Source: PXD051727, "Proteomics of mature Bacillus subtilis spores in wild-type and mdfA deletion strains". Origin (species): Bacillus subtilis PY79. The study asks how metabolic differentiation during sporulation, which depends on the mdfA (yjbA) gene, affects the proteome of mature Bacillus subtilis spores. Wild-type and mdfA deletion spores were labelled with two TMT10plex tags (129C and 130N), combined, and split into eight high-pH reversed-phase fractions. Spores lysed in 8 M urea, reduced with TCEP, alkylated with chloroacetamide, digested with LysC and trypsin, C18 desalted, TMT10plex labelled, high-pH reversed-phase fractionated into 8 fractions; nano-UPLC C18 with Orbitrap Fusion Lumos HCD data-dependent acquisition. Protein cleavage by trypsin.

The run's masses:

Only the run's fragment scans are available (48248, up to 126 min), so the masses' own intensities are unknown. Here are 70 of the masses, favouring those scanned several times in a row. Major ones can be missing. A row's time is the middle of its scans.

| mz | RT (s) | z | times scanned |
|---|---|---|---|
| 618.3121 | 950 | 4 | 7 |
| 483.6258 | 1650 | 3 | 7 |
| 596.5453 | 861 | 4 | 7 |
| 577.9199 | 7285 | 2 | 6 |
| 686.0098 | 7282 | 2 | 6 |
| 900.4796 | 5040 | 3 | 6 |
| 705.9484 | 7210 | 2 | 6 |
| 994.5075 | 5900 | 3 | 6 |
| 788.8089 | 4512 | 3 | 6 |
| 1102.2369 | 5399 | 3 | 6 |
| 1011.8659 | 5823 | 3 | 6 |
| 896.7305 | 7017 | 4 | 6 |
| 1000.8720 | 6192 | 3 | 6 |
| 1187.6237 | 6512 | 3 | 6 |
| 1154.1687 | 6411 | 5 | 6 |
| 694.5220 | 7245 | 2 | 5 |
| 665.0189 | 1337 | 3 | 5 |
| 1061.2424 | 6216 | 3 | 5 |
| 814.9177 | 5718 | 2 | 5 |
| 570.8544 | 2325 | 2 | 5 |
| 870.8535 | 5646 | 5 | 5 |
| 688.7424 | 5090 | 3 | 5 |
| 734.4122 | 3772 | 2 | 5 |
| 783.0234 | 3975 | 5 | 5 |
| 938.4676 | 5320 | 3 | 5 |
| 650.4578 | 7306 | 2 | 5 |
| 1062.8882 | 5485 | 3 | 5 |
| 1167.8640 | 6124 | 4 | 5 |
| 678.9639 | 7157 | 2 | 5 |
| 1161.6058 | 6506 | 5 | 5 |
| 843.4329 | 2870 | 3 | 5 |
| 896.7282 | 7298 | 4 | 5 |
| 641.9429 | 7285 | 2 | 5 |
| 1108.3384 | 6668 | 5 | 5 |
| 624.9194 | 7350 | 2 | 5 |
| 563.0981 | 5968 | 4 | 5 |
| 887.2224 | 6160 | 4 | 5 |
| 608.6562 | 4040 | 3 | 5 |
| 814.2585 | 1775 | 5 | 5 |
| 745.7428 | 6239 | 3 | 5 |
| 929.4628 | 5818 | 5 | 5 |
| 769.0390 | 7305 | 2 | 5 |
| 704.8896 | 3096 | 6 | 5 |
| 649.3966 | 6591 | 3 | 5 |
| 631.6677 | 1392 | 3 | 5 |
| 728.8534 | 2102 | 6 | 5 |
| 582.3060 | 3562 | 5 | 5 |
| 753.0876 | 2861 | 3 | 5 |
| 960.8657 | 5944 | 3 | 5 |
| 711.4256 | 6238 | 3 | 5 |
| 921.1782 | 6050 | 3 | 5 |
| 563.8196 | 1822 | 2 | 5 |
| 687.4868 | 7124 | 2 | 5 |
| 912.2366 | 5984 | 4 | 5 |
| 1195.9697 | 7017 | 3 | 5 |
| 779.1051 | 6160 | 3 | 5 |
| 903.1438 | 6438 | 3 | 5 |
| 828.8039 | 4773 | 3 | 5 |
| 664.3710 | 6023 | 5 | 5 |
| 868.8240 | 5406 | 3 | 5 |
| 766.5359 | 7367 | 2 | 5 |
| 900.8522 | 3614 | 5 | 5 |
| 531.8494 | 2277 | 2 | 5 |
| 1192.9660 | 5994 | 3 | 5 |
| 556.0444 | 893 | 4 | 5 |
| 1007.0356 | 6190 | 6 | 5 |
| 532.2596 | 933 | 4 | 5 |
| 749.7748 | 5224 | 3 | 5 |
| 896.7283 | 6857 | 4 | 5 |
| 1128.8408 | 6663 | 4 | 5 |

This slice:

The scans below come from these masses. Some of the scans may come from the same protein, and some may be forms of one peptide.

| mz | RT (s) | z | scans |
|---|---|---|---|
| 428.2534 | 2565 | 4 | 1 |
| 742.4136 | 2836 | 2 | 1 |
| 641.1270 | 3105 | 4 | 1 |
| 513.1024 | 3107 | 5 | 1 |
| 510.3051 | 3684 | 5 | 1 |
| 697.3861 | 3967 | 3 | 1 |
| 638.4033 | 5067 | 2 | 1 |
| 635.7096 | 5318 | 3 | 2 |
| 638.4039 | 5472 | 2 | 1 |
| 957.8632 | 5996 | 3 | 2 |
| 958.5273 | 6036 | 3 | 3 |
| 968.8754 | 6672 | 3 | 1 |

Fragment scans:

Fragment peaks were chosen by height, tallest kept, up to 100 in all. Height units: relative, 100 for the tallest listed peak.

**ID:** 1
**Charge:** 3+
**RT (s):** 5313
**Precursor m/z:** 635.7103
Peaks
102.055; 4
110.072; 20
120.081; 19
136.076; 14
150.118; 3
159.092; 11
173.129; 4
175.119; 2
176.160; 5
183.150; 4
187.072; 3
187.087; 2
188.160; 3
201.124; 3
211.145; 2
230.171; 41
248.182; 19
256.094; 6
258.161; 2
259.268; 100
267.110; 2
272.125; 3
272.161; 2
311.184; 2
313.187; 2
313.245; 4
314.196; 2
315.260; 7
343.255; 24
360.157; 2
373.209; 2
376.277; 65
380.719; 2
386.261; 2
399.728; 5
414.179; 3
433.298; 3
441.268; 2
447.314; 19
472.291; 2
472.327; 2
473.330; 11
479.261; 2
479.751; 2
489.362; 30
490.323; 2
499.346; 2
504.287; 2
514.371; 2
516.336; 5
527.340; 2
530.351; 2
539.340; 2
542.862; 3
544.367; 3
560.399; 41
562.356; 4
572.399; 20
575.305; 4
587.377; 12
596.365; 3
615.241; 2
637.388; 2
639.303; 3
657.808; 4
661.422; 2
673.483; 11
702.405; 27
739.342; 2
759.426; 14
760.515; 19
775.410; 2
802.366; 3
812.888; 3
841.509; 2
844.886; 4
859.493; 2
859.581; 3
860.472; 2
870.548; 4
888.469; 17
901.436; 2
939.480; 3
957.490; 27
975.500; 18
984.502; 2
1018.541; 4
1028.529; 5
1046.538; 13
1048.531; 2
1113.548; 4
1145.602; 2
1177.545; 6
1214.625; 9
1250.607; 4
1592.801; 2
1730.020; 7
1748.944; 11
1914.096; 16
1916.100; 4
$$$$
Best candidate: [TMT6plex]-IPFDGESAVSIALK[TMT6plex] - secure
What each peak is: 376.277: y1; 560.399: y3; 230.171: tag ion; 489.362: y2; 702.405: b4; 957.490: b7-H2O; 343.255: b1; 760.515: y5; 120.081: immonium F; 975.500: b7; 888.469: b6; 759.426: b5; 1046.538: b8; 587.377: b3; 673.483: y4; 1214.625: b10-H2O; 315.260: a1; 1028.529: b8-H2O; 173.129: int SI-CO; 1018.541: a8; 102.055: immonium E; 201.124: int SI; 859.581: y6; 187.072: int GE; 1145.602: b9; 860.472: a6; 360.157: int PFD; 272.161: int SIA

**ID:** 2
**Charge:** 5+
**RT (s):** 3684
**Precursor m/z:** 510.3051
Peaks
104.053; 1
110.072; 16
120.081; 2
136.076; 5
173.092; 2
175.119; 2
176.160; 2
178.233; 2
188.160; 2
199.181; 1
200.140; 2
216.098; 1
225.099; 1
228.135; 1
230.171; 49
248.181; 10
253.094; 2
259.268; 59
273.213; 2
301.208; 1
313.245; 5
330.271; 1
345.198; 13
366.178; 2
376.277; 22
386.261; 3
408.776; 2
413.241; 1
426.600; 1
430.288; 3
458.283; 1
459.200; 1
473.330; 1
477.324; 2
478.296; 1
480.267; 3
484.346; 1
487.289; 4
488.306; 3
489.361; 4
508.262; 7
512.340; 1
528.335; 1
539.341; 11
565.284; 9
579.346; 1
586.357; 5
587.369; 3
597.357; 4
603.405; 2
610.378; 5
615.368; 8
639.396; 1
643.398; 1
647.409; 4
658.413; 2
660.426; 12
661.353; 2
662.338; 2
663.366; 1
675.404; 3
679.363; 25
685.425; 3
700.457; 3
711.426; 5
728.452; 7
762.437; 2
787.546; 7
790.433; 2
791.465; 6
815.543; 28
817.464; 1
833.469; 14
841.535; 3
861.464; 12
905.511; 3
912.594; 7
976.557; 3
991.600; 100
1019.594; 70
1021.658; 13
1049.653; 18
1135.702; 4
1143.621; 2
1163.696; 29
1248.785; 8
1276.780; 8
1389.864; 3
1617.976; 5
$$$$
Best candidate: [TMT6plex]-DIK[TMT6plex]PHNILIDHMGNIK[TMT6plex] picked at isotope +2 - secure
What each peak is: 230.171: tag ion; 1163.696: b6; 815.543: b3; 376.277: y1; 1049.653: b5; 110.072: immonium H; 345.198: b1; 1021.658: a5; 660.426: y4; 1248.785: a7; 1276.780: b7; 787.546: a3; 912.594: b4; 791.465: y5; 1617.976: b10; 489.361: y2; 1135.702: a6; 1389.864: b8; 430.288: a2; 603.405: y3; 366.178: int IDH; 458.283: b2; 817.464: y12++; 643.398: y4-NH3; 104.053: immonium M

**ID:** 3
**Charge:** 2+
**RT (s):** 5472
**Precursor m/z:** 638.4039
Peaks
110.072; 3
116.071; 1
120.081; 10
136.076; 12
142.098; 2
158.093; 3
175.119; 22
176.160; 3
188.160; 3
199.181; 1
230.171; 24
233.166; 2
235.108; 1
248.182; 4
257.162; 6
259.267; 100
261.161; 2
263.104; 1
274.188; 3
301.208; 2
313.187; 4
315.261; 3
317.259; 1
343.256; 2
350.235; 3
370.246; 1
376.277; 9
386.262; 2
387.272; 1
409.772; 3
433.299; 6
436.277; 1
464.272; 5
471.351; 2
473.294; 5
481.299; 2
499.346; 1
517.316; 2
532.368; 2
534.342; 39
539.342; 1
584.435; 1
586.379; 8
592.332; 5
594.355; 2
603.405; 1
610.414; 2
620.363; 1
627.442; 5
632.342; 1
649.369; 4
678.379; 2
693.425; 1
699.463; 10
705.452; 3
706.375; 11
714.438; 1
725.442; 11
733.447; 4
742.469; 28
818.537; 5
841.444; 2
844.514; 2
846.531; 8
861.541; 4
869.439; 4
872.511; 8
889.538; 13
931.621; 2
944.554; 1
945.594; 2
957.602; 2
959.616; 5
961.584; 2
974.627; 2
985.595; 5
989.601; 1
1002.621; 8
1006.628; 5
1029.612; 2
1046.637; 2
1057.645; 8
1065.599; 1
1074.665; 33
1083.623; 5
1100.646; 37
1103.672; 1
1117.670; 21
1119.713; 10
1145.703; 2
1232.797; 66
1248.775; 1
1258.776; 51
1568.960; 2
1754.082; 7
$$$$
Best candidate: [TMT6plex]-ISFLQAIVR - probable
What each peak is: 230.171: tag ion; 175.119: y1; 889.538: b6; 120.081: immonium F; 1002.621: b7; 872.511: b6-NH3; 257.162: y2-NH3; 985.595: b7-NH3; 861.541: a6; 158.093: y1-NH3; 315.261: a1; 274.188: y2; 974.627: a7; 343.256: b1; 387.272: y3; 370.246: y3-NH3

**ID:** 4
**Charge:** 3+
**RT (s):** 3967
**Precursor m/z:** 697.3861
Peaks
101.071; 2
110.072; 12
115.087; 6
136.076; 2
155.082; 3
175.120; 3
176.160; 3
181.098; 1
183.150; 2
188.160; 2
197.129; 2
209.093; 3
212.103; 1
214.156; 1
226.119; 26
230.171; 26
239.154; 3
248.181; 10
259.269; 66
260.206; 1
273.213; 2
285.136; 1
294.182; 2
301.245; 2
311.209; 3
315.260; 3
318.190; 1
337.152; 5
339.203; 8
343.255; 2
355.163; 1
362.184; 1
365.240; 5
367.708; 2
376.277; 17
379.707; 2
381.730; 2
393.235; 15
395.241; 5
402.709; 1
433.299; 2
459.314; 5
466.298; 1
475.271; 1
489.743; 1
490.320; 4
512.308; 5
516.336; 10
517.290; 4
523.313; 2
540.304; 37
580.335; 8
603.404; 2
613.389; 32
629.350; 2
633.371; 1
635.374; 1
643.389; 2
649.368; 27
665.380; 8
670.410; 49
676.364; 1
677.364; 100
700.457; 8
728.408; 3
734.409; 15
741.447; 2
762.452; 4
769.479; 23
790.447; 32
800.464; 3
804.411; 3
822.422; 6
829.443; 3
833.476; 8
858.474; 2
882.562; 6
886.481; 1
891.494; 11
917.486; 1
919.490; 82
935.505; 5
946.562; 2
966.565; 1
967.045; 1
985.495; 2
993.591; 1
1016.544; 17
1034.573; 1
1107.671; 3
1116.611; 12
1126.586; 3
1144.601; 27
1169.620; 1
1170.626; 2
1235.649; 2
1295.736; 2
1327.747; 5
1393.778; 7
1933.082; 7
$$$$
Best candidate: [TMT6plex]-YFHIEPQIVGPGM[Oxidation]K[TMT6plex] - secure
What each peak is: 677.364: b3; 919.490: b5; 670.410: y5-CH4SO; 540.304: b2; 613.389: y4-CH4SO; 790.447: b4; 1144.601: b7; 649.368: a3; 226.119: int PQ; 230.171: tag ion; 769.479: y6-CH4SO; 1016.544: b6; 376.277: y1; 734.409: y5; 393.235: b1; 110.072: immonium H; 1116.611: a7; 891.494: a5; 516.336: y3-CH4SO; 833.476: y6; 580.335: y3; 339.203: int PQI; 882.562: y7-CH4SO; 512.308: a2; 459.314: y2-CH4SO; 337.152: int EPQ-H2O; 365.240: a1; 762.452: a4; 155.082: int GP; 1107.671: y9-CH4SO; 1126.586: b7-H2O; 367.708: y5++; 101.071: immonium Q; 946.562: y7; 136.076: immonium Y; 629.350: b8++; 523.313: y2; 285.136: int FH; 355.163: int EPQ; 212.103: int GPG

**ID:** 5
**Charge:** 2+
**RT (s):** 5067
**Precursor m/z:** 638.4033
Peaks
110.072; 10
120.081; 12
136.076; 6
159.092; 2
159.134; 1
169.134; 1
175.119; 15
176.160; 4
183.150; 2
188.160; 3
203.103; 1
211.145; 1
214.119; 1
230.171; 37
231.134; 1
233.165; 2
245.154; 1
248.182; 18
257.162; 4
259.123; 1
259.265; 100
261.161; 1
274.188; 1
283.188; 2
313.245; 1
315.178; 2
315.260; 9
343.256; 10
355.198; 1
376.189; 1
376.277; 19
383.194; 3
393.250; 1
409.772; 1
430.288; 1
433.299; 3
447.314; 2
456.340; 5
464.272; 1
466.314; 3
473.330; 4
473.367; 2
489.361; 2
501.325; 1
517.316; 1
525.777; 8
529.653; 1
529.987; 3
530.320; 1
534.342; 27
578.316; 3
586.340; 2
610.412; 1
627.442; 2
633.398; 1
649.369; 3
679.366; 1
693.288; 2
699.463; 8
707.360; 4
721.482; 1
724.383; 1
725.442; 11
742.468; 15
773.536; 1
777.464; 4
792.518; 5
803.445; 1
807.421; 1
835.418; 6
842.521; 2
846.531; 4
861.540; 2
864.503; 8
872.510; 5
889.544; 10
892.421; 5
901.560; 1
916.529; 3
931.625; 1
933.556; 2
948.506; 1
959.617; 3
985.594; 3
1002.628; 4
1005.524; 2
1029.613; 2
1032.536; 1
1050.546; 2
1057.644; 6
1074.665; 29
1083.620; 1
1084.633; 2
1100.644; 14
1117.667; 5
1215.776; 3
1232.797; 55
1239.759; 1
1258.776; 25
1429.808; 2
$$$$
Same precursor as scan 3, but 7 min earlier. The peaks in common include scan 3's b1, b6, b7, y1 and y2.
Best candidate: [TMT6plex]-ISFLQAIVR - favoured
What each peak is: 230.171: tag ion; 175.119: y1; 120.081: immonium F; 343.256: b1; 889.544: b6; 315.260: a1; 699.463: y6; 872.510: b6-NH3; 846.531: y7; 1002.628: b7; 257.162: y2-NH3; 916.529: y8-NH3; 985.594: b7-NH3; 933.556: y8; 861.540: a6; 430.288: b2; 274.188: y2

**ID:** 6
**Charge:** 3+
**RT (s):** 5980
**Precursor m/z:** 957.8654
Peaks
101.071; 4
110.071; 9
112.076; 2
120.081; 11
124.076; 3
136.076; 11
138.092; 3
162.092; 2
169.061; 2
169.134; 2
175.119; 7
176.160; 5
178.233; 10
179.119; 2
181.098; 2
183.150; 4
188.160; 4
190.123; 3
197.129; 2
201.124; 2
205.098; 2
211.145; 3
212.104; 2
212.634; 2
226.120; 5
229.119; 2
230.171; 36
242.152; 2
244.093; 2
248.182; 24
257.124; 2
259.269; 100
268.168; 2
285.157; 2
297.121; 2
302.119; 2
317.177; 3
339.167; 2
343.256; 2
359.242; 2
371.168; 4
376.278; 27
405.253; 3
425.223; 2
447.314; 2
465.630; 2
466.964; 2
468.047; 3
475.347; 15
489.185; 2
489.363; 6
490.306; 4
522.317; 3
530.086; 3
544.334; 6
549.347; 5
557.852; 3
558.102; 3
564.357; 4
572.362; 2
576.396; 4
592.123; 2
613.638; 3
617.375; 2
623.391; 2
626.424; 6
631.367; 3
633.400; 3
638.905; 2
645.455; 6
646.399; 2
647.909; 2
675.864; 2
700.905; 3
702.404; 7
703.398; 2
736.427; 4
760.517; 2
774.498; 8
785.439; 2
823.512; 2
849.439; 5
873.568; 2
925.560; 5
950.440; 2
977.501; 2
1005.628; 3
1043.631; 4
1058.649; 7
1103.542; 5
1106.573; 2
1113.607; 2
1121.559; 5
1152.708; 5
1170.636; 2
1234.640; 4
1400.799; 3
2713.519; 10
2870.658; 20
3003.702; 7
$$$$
Best candidate: [TMT6plex]-NTVSAM[Oxidation]QSGILFGYVGQVEGIVK[TMT6plex] - secure
What each peak is: 230.171: tag ion; 376.278: y1; 475.347: y2; 120.081: immonium F; 136.076: immonium Y; 774.498: y5; 1058.649: y8; 702.404: b5; 544.334: b3; 645.455: y4; 1121.559: b9; 849.439: b6; 1103.542: b9-H2O; 1234.640: b10; 101.071: immonium Q; 631.367: b4; 873.568: y6; 785.439: b6-CH4SO; 977.501: b7; 285.157: int VGQ; 1170.636: b10-CH4SO

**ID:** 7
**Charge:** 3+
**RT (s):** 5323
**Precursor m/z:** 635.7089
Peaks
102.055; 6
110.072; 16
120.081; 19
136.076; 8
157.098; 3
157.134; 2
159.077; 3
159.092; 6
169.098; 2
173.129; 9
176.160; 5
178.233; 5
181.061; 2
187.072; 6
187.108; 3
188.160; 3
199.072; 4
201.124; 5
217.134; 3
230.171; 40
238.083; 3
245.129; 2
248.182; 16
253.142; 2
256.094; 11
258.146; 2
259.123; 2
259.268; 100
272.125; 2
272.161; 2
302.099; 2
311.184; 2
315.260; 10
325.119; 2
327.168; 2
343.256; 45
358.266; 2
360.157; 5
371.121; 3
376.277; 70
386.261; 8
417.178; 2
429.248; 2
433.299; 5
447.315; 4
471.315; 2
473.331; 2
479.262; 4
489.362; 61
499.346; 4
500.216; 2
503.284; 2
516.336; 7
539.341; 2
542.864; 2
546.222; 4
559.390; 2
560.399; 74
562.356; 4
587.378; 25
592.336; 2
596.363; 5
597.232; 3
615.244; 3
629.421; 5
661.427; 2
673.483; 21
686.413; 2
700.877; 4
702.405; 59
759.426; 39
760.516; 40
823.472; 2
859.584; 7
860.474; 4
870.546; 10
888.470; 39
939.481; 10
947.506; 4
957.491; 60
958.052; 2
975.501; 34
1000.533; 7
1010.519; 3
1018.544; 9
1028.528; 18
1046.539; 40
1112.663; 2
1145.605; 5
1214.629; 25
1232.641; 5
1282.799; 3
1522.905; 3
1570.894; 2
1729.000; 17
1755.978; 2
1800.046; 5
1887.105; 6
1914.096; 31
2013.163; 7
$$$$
The same precursor as scan 1 and at about the same time. Recurring here: that scan's b8, b9, y1, y2, y3, y4, y5 and y6.
Best candidate: [TMT6plex]-IPFDGESAVSIALK[TMT6plex] - secure
What each peak is: 560.399: y3; 376.277: y1; 489.362: y2; 957.491: b7-H2O; 702.405: b4; 343.256: b1; 230.171: tag ion; 760.516: y5; 1046.539: b8; 759.426: b5; 888.470: b6; 975.501: b7; 1214.629: b10-H2O; 587.378: b3; 673.483: y4; 120.081: immonium F; 1028.528: b8-H2O; 315.260: a1; 173.129: int SI-CO; 1018.544: a8; 859.584: y6; 102.055: immonium E; 187.072: int GE; 1145.605: b9; 1232.641: b10; 201.124: int SI; 360.157: int PFD; 860.474: a6; 947.506: a7; 546.222: int PFDGE; 187.108: int VS; 159.077: int SA; 217.134: int PF-CO; 358.266: y1-H2O; 302.099: int DGE; 258.146: int SAV; 272.161: int SIA; 169.098: int VS-H2O; 417.178: int PFDG; 245.129: int PF

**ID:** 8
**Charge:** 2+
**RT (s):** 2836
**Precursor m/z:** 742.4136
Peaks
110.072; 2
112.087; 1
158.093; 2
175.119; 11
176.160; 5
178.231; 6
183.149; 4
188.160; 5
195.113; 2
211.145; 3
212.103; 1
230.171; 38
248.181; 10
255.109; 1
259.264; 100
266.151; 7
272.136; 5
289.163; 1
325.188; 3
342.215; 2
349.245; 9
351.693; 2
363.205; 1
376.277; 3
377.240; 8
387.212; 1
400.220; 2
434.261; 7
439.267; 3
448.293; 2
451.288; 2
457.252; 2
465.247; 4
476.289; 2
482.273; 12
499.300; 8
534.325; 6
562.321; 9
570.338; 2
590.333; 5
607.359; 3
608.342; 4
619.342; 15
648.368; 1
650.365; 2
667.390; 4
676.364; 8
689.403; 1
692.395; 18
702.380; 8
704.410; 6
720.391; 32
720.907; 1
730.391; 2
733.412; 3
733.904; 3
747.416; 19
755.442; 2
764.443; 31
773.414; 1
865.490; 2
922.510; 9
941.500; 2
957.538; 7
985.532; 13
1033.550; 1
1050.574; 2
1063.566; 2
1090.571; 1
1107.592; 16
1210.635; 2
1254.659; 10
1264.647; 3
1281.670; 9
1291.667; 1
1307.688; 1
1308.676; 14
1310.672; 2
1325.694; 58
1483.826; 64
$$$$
Best candidate: [TMT6plex]-FGQGTPPAPLNR - secure
What each peak is: 1483.826: precursor; 230.171: tag ion; 720.391: b5; 764.443: y7; 747.416: y7-NH3; 692.395: a5; 1107.592: y11; 619.342: b4; 985.532: b8; 482.273: y4-NH3; 175.119: y1; 562.321: b3; 349.245: a1; 922.510: y9; 377.240: b1; 702.380: b5-H2O; 499.300: y4; 266.151: int PPA; 434.261: b2; 957.538: a8; 534.325: a3; 272.136: y2-NH3; 590.333: int PPAPLN; 667.390: y6; 733.904: precursor-NH3++; 325.188: int PLN; 733.412: precursor-H2O++; 865.490: y8; 650.365: y6-NH3; 158.093: y1-NH3; 570.338: y5; 476.289: int PPAPL; 1050.574: y10; 1090.571: y11-NH3; 289.163: y2; 112.087: immonium R-NH3; 1033.550: y10-NH3; 363.205: int PPAP

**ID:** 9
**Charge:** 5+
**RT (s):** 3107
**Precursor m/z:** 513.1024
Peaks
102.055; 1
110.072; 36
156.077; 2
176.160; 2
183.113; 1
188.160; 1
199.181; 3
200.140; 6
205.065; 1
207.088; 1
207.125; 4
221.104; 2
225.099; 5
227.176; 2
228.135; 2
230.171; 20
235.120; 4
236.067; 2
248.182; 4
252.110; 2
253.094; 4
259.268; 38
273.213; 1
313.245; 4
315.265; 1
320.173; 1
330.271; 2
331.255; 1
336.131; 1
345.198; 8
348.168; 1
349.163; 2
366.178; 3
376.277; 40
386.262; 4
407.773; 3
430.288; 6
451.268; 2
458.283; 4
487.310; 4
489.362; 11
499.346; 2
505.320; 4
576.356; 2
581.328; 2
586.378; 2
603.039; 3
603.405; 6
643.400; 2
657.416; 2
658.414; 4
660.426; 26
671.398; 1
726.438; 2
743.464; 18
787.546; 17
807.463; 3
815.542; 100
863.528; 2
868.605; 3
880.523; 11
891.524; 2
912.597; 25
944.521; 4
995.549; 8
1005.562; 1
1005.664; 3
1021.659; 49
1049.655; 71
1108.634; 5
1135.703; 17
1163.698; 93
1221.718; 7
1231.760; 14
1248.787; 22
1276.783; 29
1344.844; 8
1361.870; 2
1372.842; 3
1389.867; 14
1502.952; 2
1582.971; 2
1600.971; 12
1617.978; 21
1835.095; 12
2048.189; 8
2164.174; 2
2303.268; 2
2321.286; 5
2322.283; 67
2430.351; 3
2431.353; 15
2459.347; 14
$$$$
Best candidate: [TMT6plex]-DIK[TMT6plex]PHNILIDHM[Oxidation]GNIK[TMT6plex] - secure
What each peak is: 815.542: b3; 1163.698: b6; 1049.655: b5; 1021.659: a5; 376.277: y1; 110.072: immonium H; 1276.783: b7; 660.426: y4; 912.597: b4; 1248.787: a7; 1617.978: b10; 230.171: tag ion; 743.464: b9-NH3++; 787.546: a3; 1135.703: a6; 1389.867: b8; 489.362: y2; 880.523: y6-CH4SO; 345.198: b1; 995.549: y7-CH4SO; 1221.718: y9-CH4SO; 603.405: y3; 430.288: a2; 200.140: int NI-CO; 225.099: int DH-CO; 1108.634: y8-CH4SO; 458.283: b2; 253.094: int DH; 207.125: int PH-CO; 944.521: y6; 235.120: int PH; 807.463: y5; 199.181: int IL-CO; 366.178: int IDH; 1372.842: b8-NH3; 228.135: int NI; 643.400: y4-NH3; 1502.952: b9; 349.163: int PHN; 1361.870: a8; 586.378: y3-NH3; 227.176: int IL; 252.110: int HN; 205.065: int M[Oxidation]G

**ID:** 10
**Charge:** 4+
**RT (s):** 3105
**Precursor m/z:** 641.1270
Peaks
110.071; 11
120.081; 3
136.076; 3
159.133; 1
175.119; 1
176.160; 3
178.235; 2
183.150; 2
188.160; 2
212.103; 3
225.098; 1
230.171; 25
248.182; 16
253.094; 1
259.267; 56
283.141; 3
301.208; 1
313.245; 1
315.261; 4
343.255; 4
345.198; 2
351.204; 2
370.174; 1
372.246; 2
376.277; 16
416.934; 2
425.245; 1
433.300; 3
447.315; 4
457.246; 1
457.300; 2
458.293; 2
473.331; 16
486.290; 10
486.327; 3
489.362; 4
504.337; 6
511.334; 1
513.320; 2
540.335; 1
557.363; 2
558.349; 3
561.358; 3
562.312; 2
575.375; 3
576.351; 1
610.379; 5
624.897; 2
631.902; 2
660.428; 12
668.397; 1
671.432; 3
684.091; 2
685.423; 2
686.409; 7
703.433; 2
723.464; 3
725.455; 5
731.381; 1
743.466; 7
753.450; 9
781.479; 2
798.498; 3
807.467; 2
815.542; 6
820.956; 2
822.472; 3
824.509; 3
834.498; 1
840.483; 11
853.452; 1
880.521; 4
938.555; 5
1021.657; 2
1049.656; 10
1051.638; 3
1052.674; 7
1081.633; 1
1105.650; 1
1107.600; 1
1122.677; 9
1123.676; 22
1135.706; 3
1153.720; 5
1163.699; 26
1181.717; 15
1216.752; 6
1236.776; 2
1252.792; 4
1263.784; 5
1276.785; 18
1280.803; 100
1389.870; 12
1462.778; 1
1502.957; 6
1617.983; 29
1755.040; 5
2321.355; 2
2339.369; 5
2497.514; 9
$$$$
Same neutral mass as scan 9, at another charge and at about the same time. The peaks in common include that scan's b7, b8, b9, b10, y1, y2, y4 and y5.
Best candidate: [TMT6plex]-DIK[TMT6plex]PHNILIDHM[Oxidation]GNIK[TMT6plex] - secure
What each peak is: 1617.983: b10; 1163.699: b6; 230.171: tag ion; 1276.785: b7; 376.277: y1; 660.428: y4; 1389.870: b8; 110.071: immonium H; 1049.656: b5; 743.466: b9-NH3++; 1502.957: b9; 815.542: b3; 1755.040: b11; 880.521: y6-CH4SO; 489.362: y2; 1135.706: a6; 345.198: b1; 1021.657: a5; 807.467: y5

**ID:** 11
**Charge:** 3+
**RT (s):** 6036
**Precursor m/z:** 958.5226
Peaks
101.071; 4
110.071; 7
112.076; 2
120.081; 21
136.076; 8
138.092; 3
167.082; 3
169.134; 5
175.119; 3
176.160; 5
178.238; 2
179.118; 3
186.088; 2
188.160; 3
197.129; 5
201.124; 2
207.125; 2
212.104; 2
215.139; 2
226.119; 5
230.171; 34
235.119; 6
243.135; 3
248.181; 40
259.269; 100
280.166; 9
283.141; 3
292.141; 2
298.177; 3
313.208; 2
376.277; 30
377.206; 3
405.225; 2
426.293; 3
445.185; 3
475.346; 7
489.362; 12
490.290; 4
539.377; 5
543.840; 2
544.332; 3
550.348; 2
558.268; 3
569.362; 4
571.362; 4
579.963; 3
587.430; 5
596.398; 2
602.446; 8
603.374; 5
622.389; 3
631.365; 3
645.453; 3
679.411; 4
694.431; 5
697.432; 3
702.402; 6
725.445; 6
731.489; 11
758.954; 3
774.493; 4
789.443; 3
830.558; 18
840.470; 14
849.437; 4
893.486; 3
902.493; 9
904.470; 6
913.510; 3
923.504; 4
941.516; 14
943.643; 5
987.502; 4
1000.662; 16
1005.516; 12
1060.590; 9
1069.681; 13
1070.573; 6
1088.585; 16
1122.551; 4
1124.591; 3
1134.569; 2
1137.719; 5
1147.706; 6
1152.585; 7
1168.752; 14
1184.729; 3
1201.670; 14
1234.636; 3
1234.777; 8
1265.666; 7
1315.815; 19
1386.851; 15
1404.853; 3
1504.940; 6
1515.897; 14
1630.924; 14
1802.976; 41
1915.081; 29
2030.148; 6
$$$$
Best candidate: [TMT6plex]-NTVSAM[Oxidation]QSGILFGYVGQ[Deamidated]VEGIVK[TMT6plex] picked at isotope +1 - uncertain; or [TMT6plex]-NTVSAM[Oxidation]Q[Deamidated]SGILFGYVGQVEGIVK[TMT6plex] picked at isotope +1 - outside chance
What each peak is, taking the likeliest candidate: 230.171: tag ion; 376.277: y1; 120.081: immonium F; 136.076: immonium Y; 475.346: y2; 702.402: b5; 849.437: b6; 774.493: y5; 101.071: immonium Q; 1234.636: b10; 645.453: y4; 631.365: b4; 544.332: b3

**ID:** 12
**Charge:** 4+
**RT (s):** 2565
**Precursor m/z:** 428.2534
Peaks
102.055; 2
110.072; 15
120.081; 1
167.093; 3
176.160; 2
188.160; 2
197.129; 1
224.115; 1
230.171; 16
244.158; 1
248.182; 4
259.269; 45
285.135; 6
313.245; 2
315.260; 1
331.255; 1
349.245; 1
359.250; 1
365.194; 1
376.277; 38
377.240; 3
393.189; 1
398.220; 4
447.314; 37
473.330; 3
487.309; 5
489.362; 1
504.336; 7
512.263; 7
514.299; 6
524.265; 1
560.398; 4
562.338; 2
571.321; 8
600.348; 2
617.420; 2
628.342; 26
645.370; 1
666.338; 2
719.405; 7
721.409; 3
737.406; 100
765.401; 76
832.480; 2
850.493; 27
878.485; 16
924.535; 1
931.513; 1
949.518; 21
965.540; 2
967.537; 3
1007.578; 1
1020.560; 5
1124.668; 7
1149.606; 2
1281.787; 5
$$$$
Best candidate: [TMT6plex]-FHGGHIAAEIAK[TMT6plex] picked at isotope +1 - secure
What each peak is: 737.406: a5; 765.401: b5; 376.277: y1; 447.314: y2; 850.493: a6; 628.342: b4; 949.518: b7; 878.485: b6; 230.171: tag ion; 110.072: immonium H; 571.321: b3; 514.299: b2; 1020.560: b8; 560.398: y3; 377.240: b1; 600.348: a4; 102.055: immonium E; 1149.606: b9; 931.513: b7-H2O; 349.245: a1; 359.250: y1-NH3; 120.081: immonium F; 365.194: int GGHI

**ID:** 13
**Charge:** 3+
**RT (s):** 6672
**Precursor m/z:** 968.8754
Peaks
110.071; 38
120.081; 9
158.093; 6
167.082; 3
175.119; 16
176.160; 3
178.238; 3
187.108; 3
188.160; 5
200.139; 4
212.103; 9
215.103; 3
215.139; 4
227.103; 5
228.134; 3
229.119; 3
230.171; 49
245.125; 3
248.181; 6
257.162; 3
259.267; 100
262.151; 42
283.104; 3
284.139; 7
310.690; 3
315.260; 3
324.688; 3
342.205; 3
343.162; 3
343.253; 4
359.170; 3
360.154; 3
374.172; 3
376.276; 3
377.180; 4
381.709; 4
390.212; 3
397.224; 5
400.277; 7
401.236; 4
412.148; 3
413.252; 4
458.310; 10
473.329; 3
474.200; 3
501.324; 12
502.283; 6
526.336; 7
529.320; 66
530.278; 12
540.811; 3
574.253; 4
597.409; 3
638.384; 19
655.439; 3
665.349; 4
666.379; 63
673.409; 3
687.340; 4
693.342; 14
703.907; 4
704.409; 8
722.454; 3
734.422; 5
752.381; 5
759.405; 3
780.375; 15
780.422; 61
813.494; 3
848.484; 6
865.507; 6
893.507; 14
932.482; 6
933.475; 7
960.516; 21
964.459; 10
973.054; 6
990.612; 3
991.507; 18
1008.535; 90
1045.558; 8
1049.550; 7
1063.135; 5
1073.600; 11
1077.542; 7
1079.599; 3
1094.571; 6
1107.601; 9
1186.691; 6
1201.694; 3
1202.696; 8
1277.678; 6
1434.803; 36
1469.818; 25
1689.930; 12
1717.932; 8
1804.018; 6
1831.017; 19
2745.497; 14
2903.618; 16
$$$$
Best candidate: [TMT6plex]-GNEYSPSIK[TMT6plex]PWILPEFEALVR picked at isotope +1 - secure
What each peak is: 230.171: tag ion; 1434.803: b9; 1469.818: y12; 960.516: y8; 1831.017: b12; 2903.618: precursor; 175.119: y1; 780.375: b5; 693.342: b4; 1689.930: a11; 530.278: b3; 1073.600: y9; 458.310: y4; 964.459: b7; 120.081: immonium F; 1717.932: b11; 1049.550: a8; 1077.542: b8; 1186.691: y10; 502.283: a3; 158.093: y1-NH3; 734.422: y6; 397.224: int PWI; 752.381: a5; 687.340: int PEFEAL; 665.349: a4; 401.236: b2; 574.253: int PEFEA; 374.172: int PEF; 655.439: int PSIK[TMT6plex]; 257.162: y2-NH3

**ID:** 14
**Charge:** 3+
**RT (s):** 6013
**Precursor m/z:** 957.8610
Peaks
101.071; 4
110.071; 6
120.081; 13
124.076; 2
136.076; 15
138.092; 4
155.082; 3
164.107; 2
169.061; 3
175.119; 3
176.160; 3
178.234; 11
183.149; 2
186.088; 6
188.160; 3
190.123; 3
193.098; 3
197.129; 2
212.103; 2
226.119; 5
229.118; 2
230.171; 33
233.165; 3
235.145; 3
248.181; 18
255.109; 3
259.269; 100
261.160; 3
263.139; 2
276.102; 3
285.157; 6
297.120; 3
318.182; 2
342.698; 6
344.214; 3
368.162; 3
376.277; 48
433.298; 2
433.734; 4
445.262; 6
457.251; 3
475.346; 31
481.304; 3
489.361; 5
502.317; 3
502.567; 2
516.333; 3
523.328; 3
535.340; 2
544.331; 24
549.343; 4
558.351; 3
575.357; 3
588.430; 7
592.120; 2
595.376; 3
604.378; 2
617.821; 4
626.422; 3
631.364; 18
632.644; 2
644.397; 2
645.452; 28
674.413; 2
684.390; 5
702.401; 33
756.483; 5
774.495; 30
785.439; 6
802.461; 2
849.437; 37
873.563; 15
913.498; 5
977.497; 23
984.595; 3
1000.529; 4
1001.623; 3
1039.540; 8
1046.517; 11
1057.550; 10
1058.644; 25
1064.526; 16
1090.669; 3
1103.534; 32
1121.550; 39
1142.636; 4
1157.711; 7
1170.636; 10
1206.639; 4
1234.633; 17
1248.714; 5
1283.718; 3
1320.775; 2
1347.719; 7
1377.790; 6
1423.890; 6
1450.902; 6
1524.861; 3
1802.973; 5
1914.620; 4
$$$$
Same precursor as scan 6. The peaks in common include that scan's b9, b10, y1, y2, y4, y5, y6 and y8.
Best candidate: [TMT6plex]-NTVSAM[Oxidation]QSGILFGYVGQVEGIVK[TMT6plex] - secure
What each peak is: 376.277: y1; 1121.550: b9; 849.437: b6; 230.171: tag ion; 702.401: b5; 1103.534: b9-H2O; 475.346: y2; 774.495: y5; 645.452: y4; 1058.644: y8; 544.331: b3; 977.497: b7; 631.364: b4; 1234.633: b10; 1064.526: b8; 136.076: immonium Y; 873.563: y6; 120.081: immonium F; 1046.517: b8-H2O; 1170.636: b10-CH4SO; 1057.550: b9-CH4SO; 1347.719: b11; 1157.711: y9; 588.430: y3; 785.439: b6-CH4SO; 445.262: b2; 1377.790: y11; 285.157: int VGQ; 186.088: int GQ; 913.498: b7-CH4SO; 684.390: b5-H2O; 756.483: y5-H2O; 1000.529: b8-CH4SO; 101.071: immonium Q; 1206.639: a10; 276.102: int M[Oxidation]Q; 261.160: int LF; 233.165: int LF-CO; 1524.861: y12; 516.333: a3; 344.214: b1; 368.162: int FGY; 235.145: int YV-CO; 1001.623: y7; 984.595: y7-NH3; 1283.718: b11-CH4SO; 1320.775: y10; 318.182: int LFG; 229.118: int VE; 263.139: int YV

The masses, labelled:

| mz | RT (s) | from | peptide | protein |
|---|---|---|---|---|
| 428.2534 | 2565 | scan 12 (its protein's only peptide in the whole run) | [TMT6plex]-FHGGHIAAEIAK[TMT6plex] picked at isotope +1 | bdr (rests on one peptide) |
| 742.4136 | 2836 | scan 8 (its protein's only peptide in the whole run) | [TMT6plex]-FGQGTPPAPLNR | yhxD (rests on one peptide) |
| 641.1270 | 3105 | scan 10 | [TMT6plex]-DIK[TMT6plex]PHNILIDHM[Oxidation]GNIK[TMT6plex] | prkC |
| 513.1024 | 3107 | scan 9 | [TMT6plex]-DIK[TMT6plex]PHNILIDHM[Oxidation]GNIK[TMT6plex] | prkC |
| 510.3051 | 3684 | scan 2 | [TMT6plex]-DIK[TMT6plex]PHNILIDHMGNIK[TMT6plex] picked at isotope +2 | prkC |
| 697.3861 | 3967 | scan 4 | [TMT6plex]-YFHIEPQIVGPGM[Oxidation]K[TMT6plex] | coaX |
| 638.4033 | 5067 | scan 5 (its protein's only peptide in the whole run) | [TMT6plex]-ISFLQAIVR (uncertain) | YczC (A0AAP1E597), if the peptide is right (rests on one peptide) |
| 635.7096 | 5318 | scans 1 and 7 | [TMT6plex]-IPFDGESAVSIALK[TMT6plex] | prkC |
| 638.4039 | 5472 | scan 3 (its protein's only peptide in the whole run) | [TMT6plex]-ISFLQAIVR | YczC (A0AAP1E597) (rests on one peptide) |
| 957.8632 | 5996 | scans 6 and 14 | [TMT6plex]-NTVSAM[Oxidation]QSGILFGYVGQVEGIVK[TMT6plex] | coaX |
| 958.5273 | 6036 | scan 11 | [TMT6plex]-NTVSAM[Oxidation]QSGILFGYVGQ[Deamidated]VEGIVK[TMT6plex] picked at isotope +1 (uncertain) | coaX, if the peptide is right |
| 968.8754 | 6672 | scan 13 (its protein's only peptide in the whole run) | [TMT6plex]-GNEYSPSIK[TMT6plex]PWILPEFEALVR picked at isotope +1 | bdr (rests on one peptide) |

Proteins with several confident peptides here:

- Scans 1, 2, 7, 9 and 10: 2 peptides of Serine/threonine-protein kinase PrkC (prkC, O34507). These scans cover residues 134-149 and 208-221 of its 648 residues.
- Scans 4, 6 and 14: 2 peptides of Type III pantothenate kinase (coaX, P37564). These scans cover residues 80-93 and 183-205 of its 258 residues. Scan 11 may belong here too.
- Scans 12 and 13: 2 peptides of Bacilliredoxin reductase Bdr (bdr, P50736). These scans cover residues 189-209 and 309-320 of its 324 residues.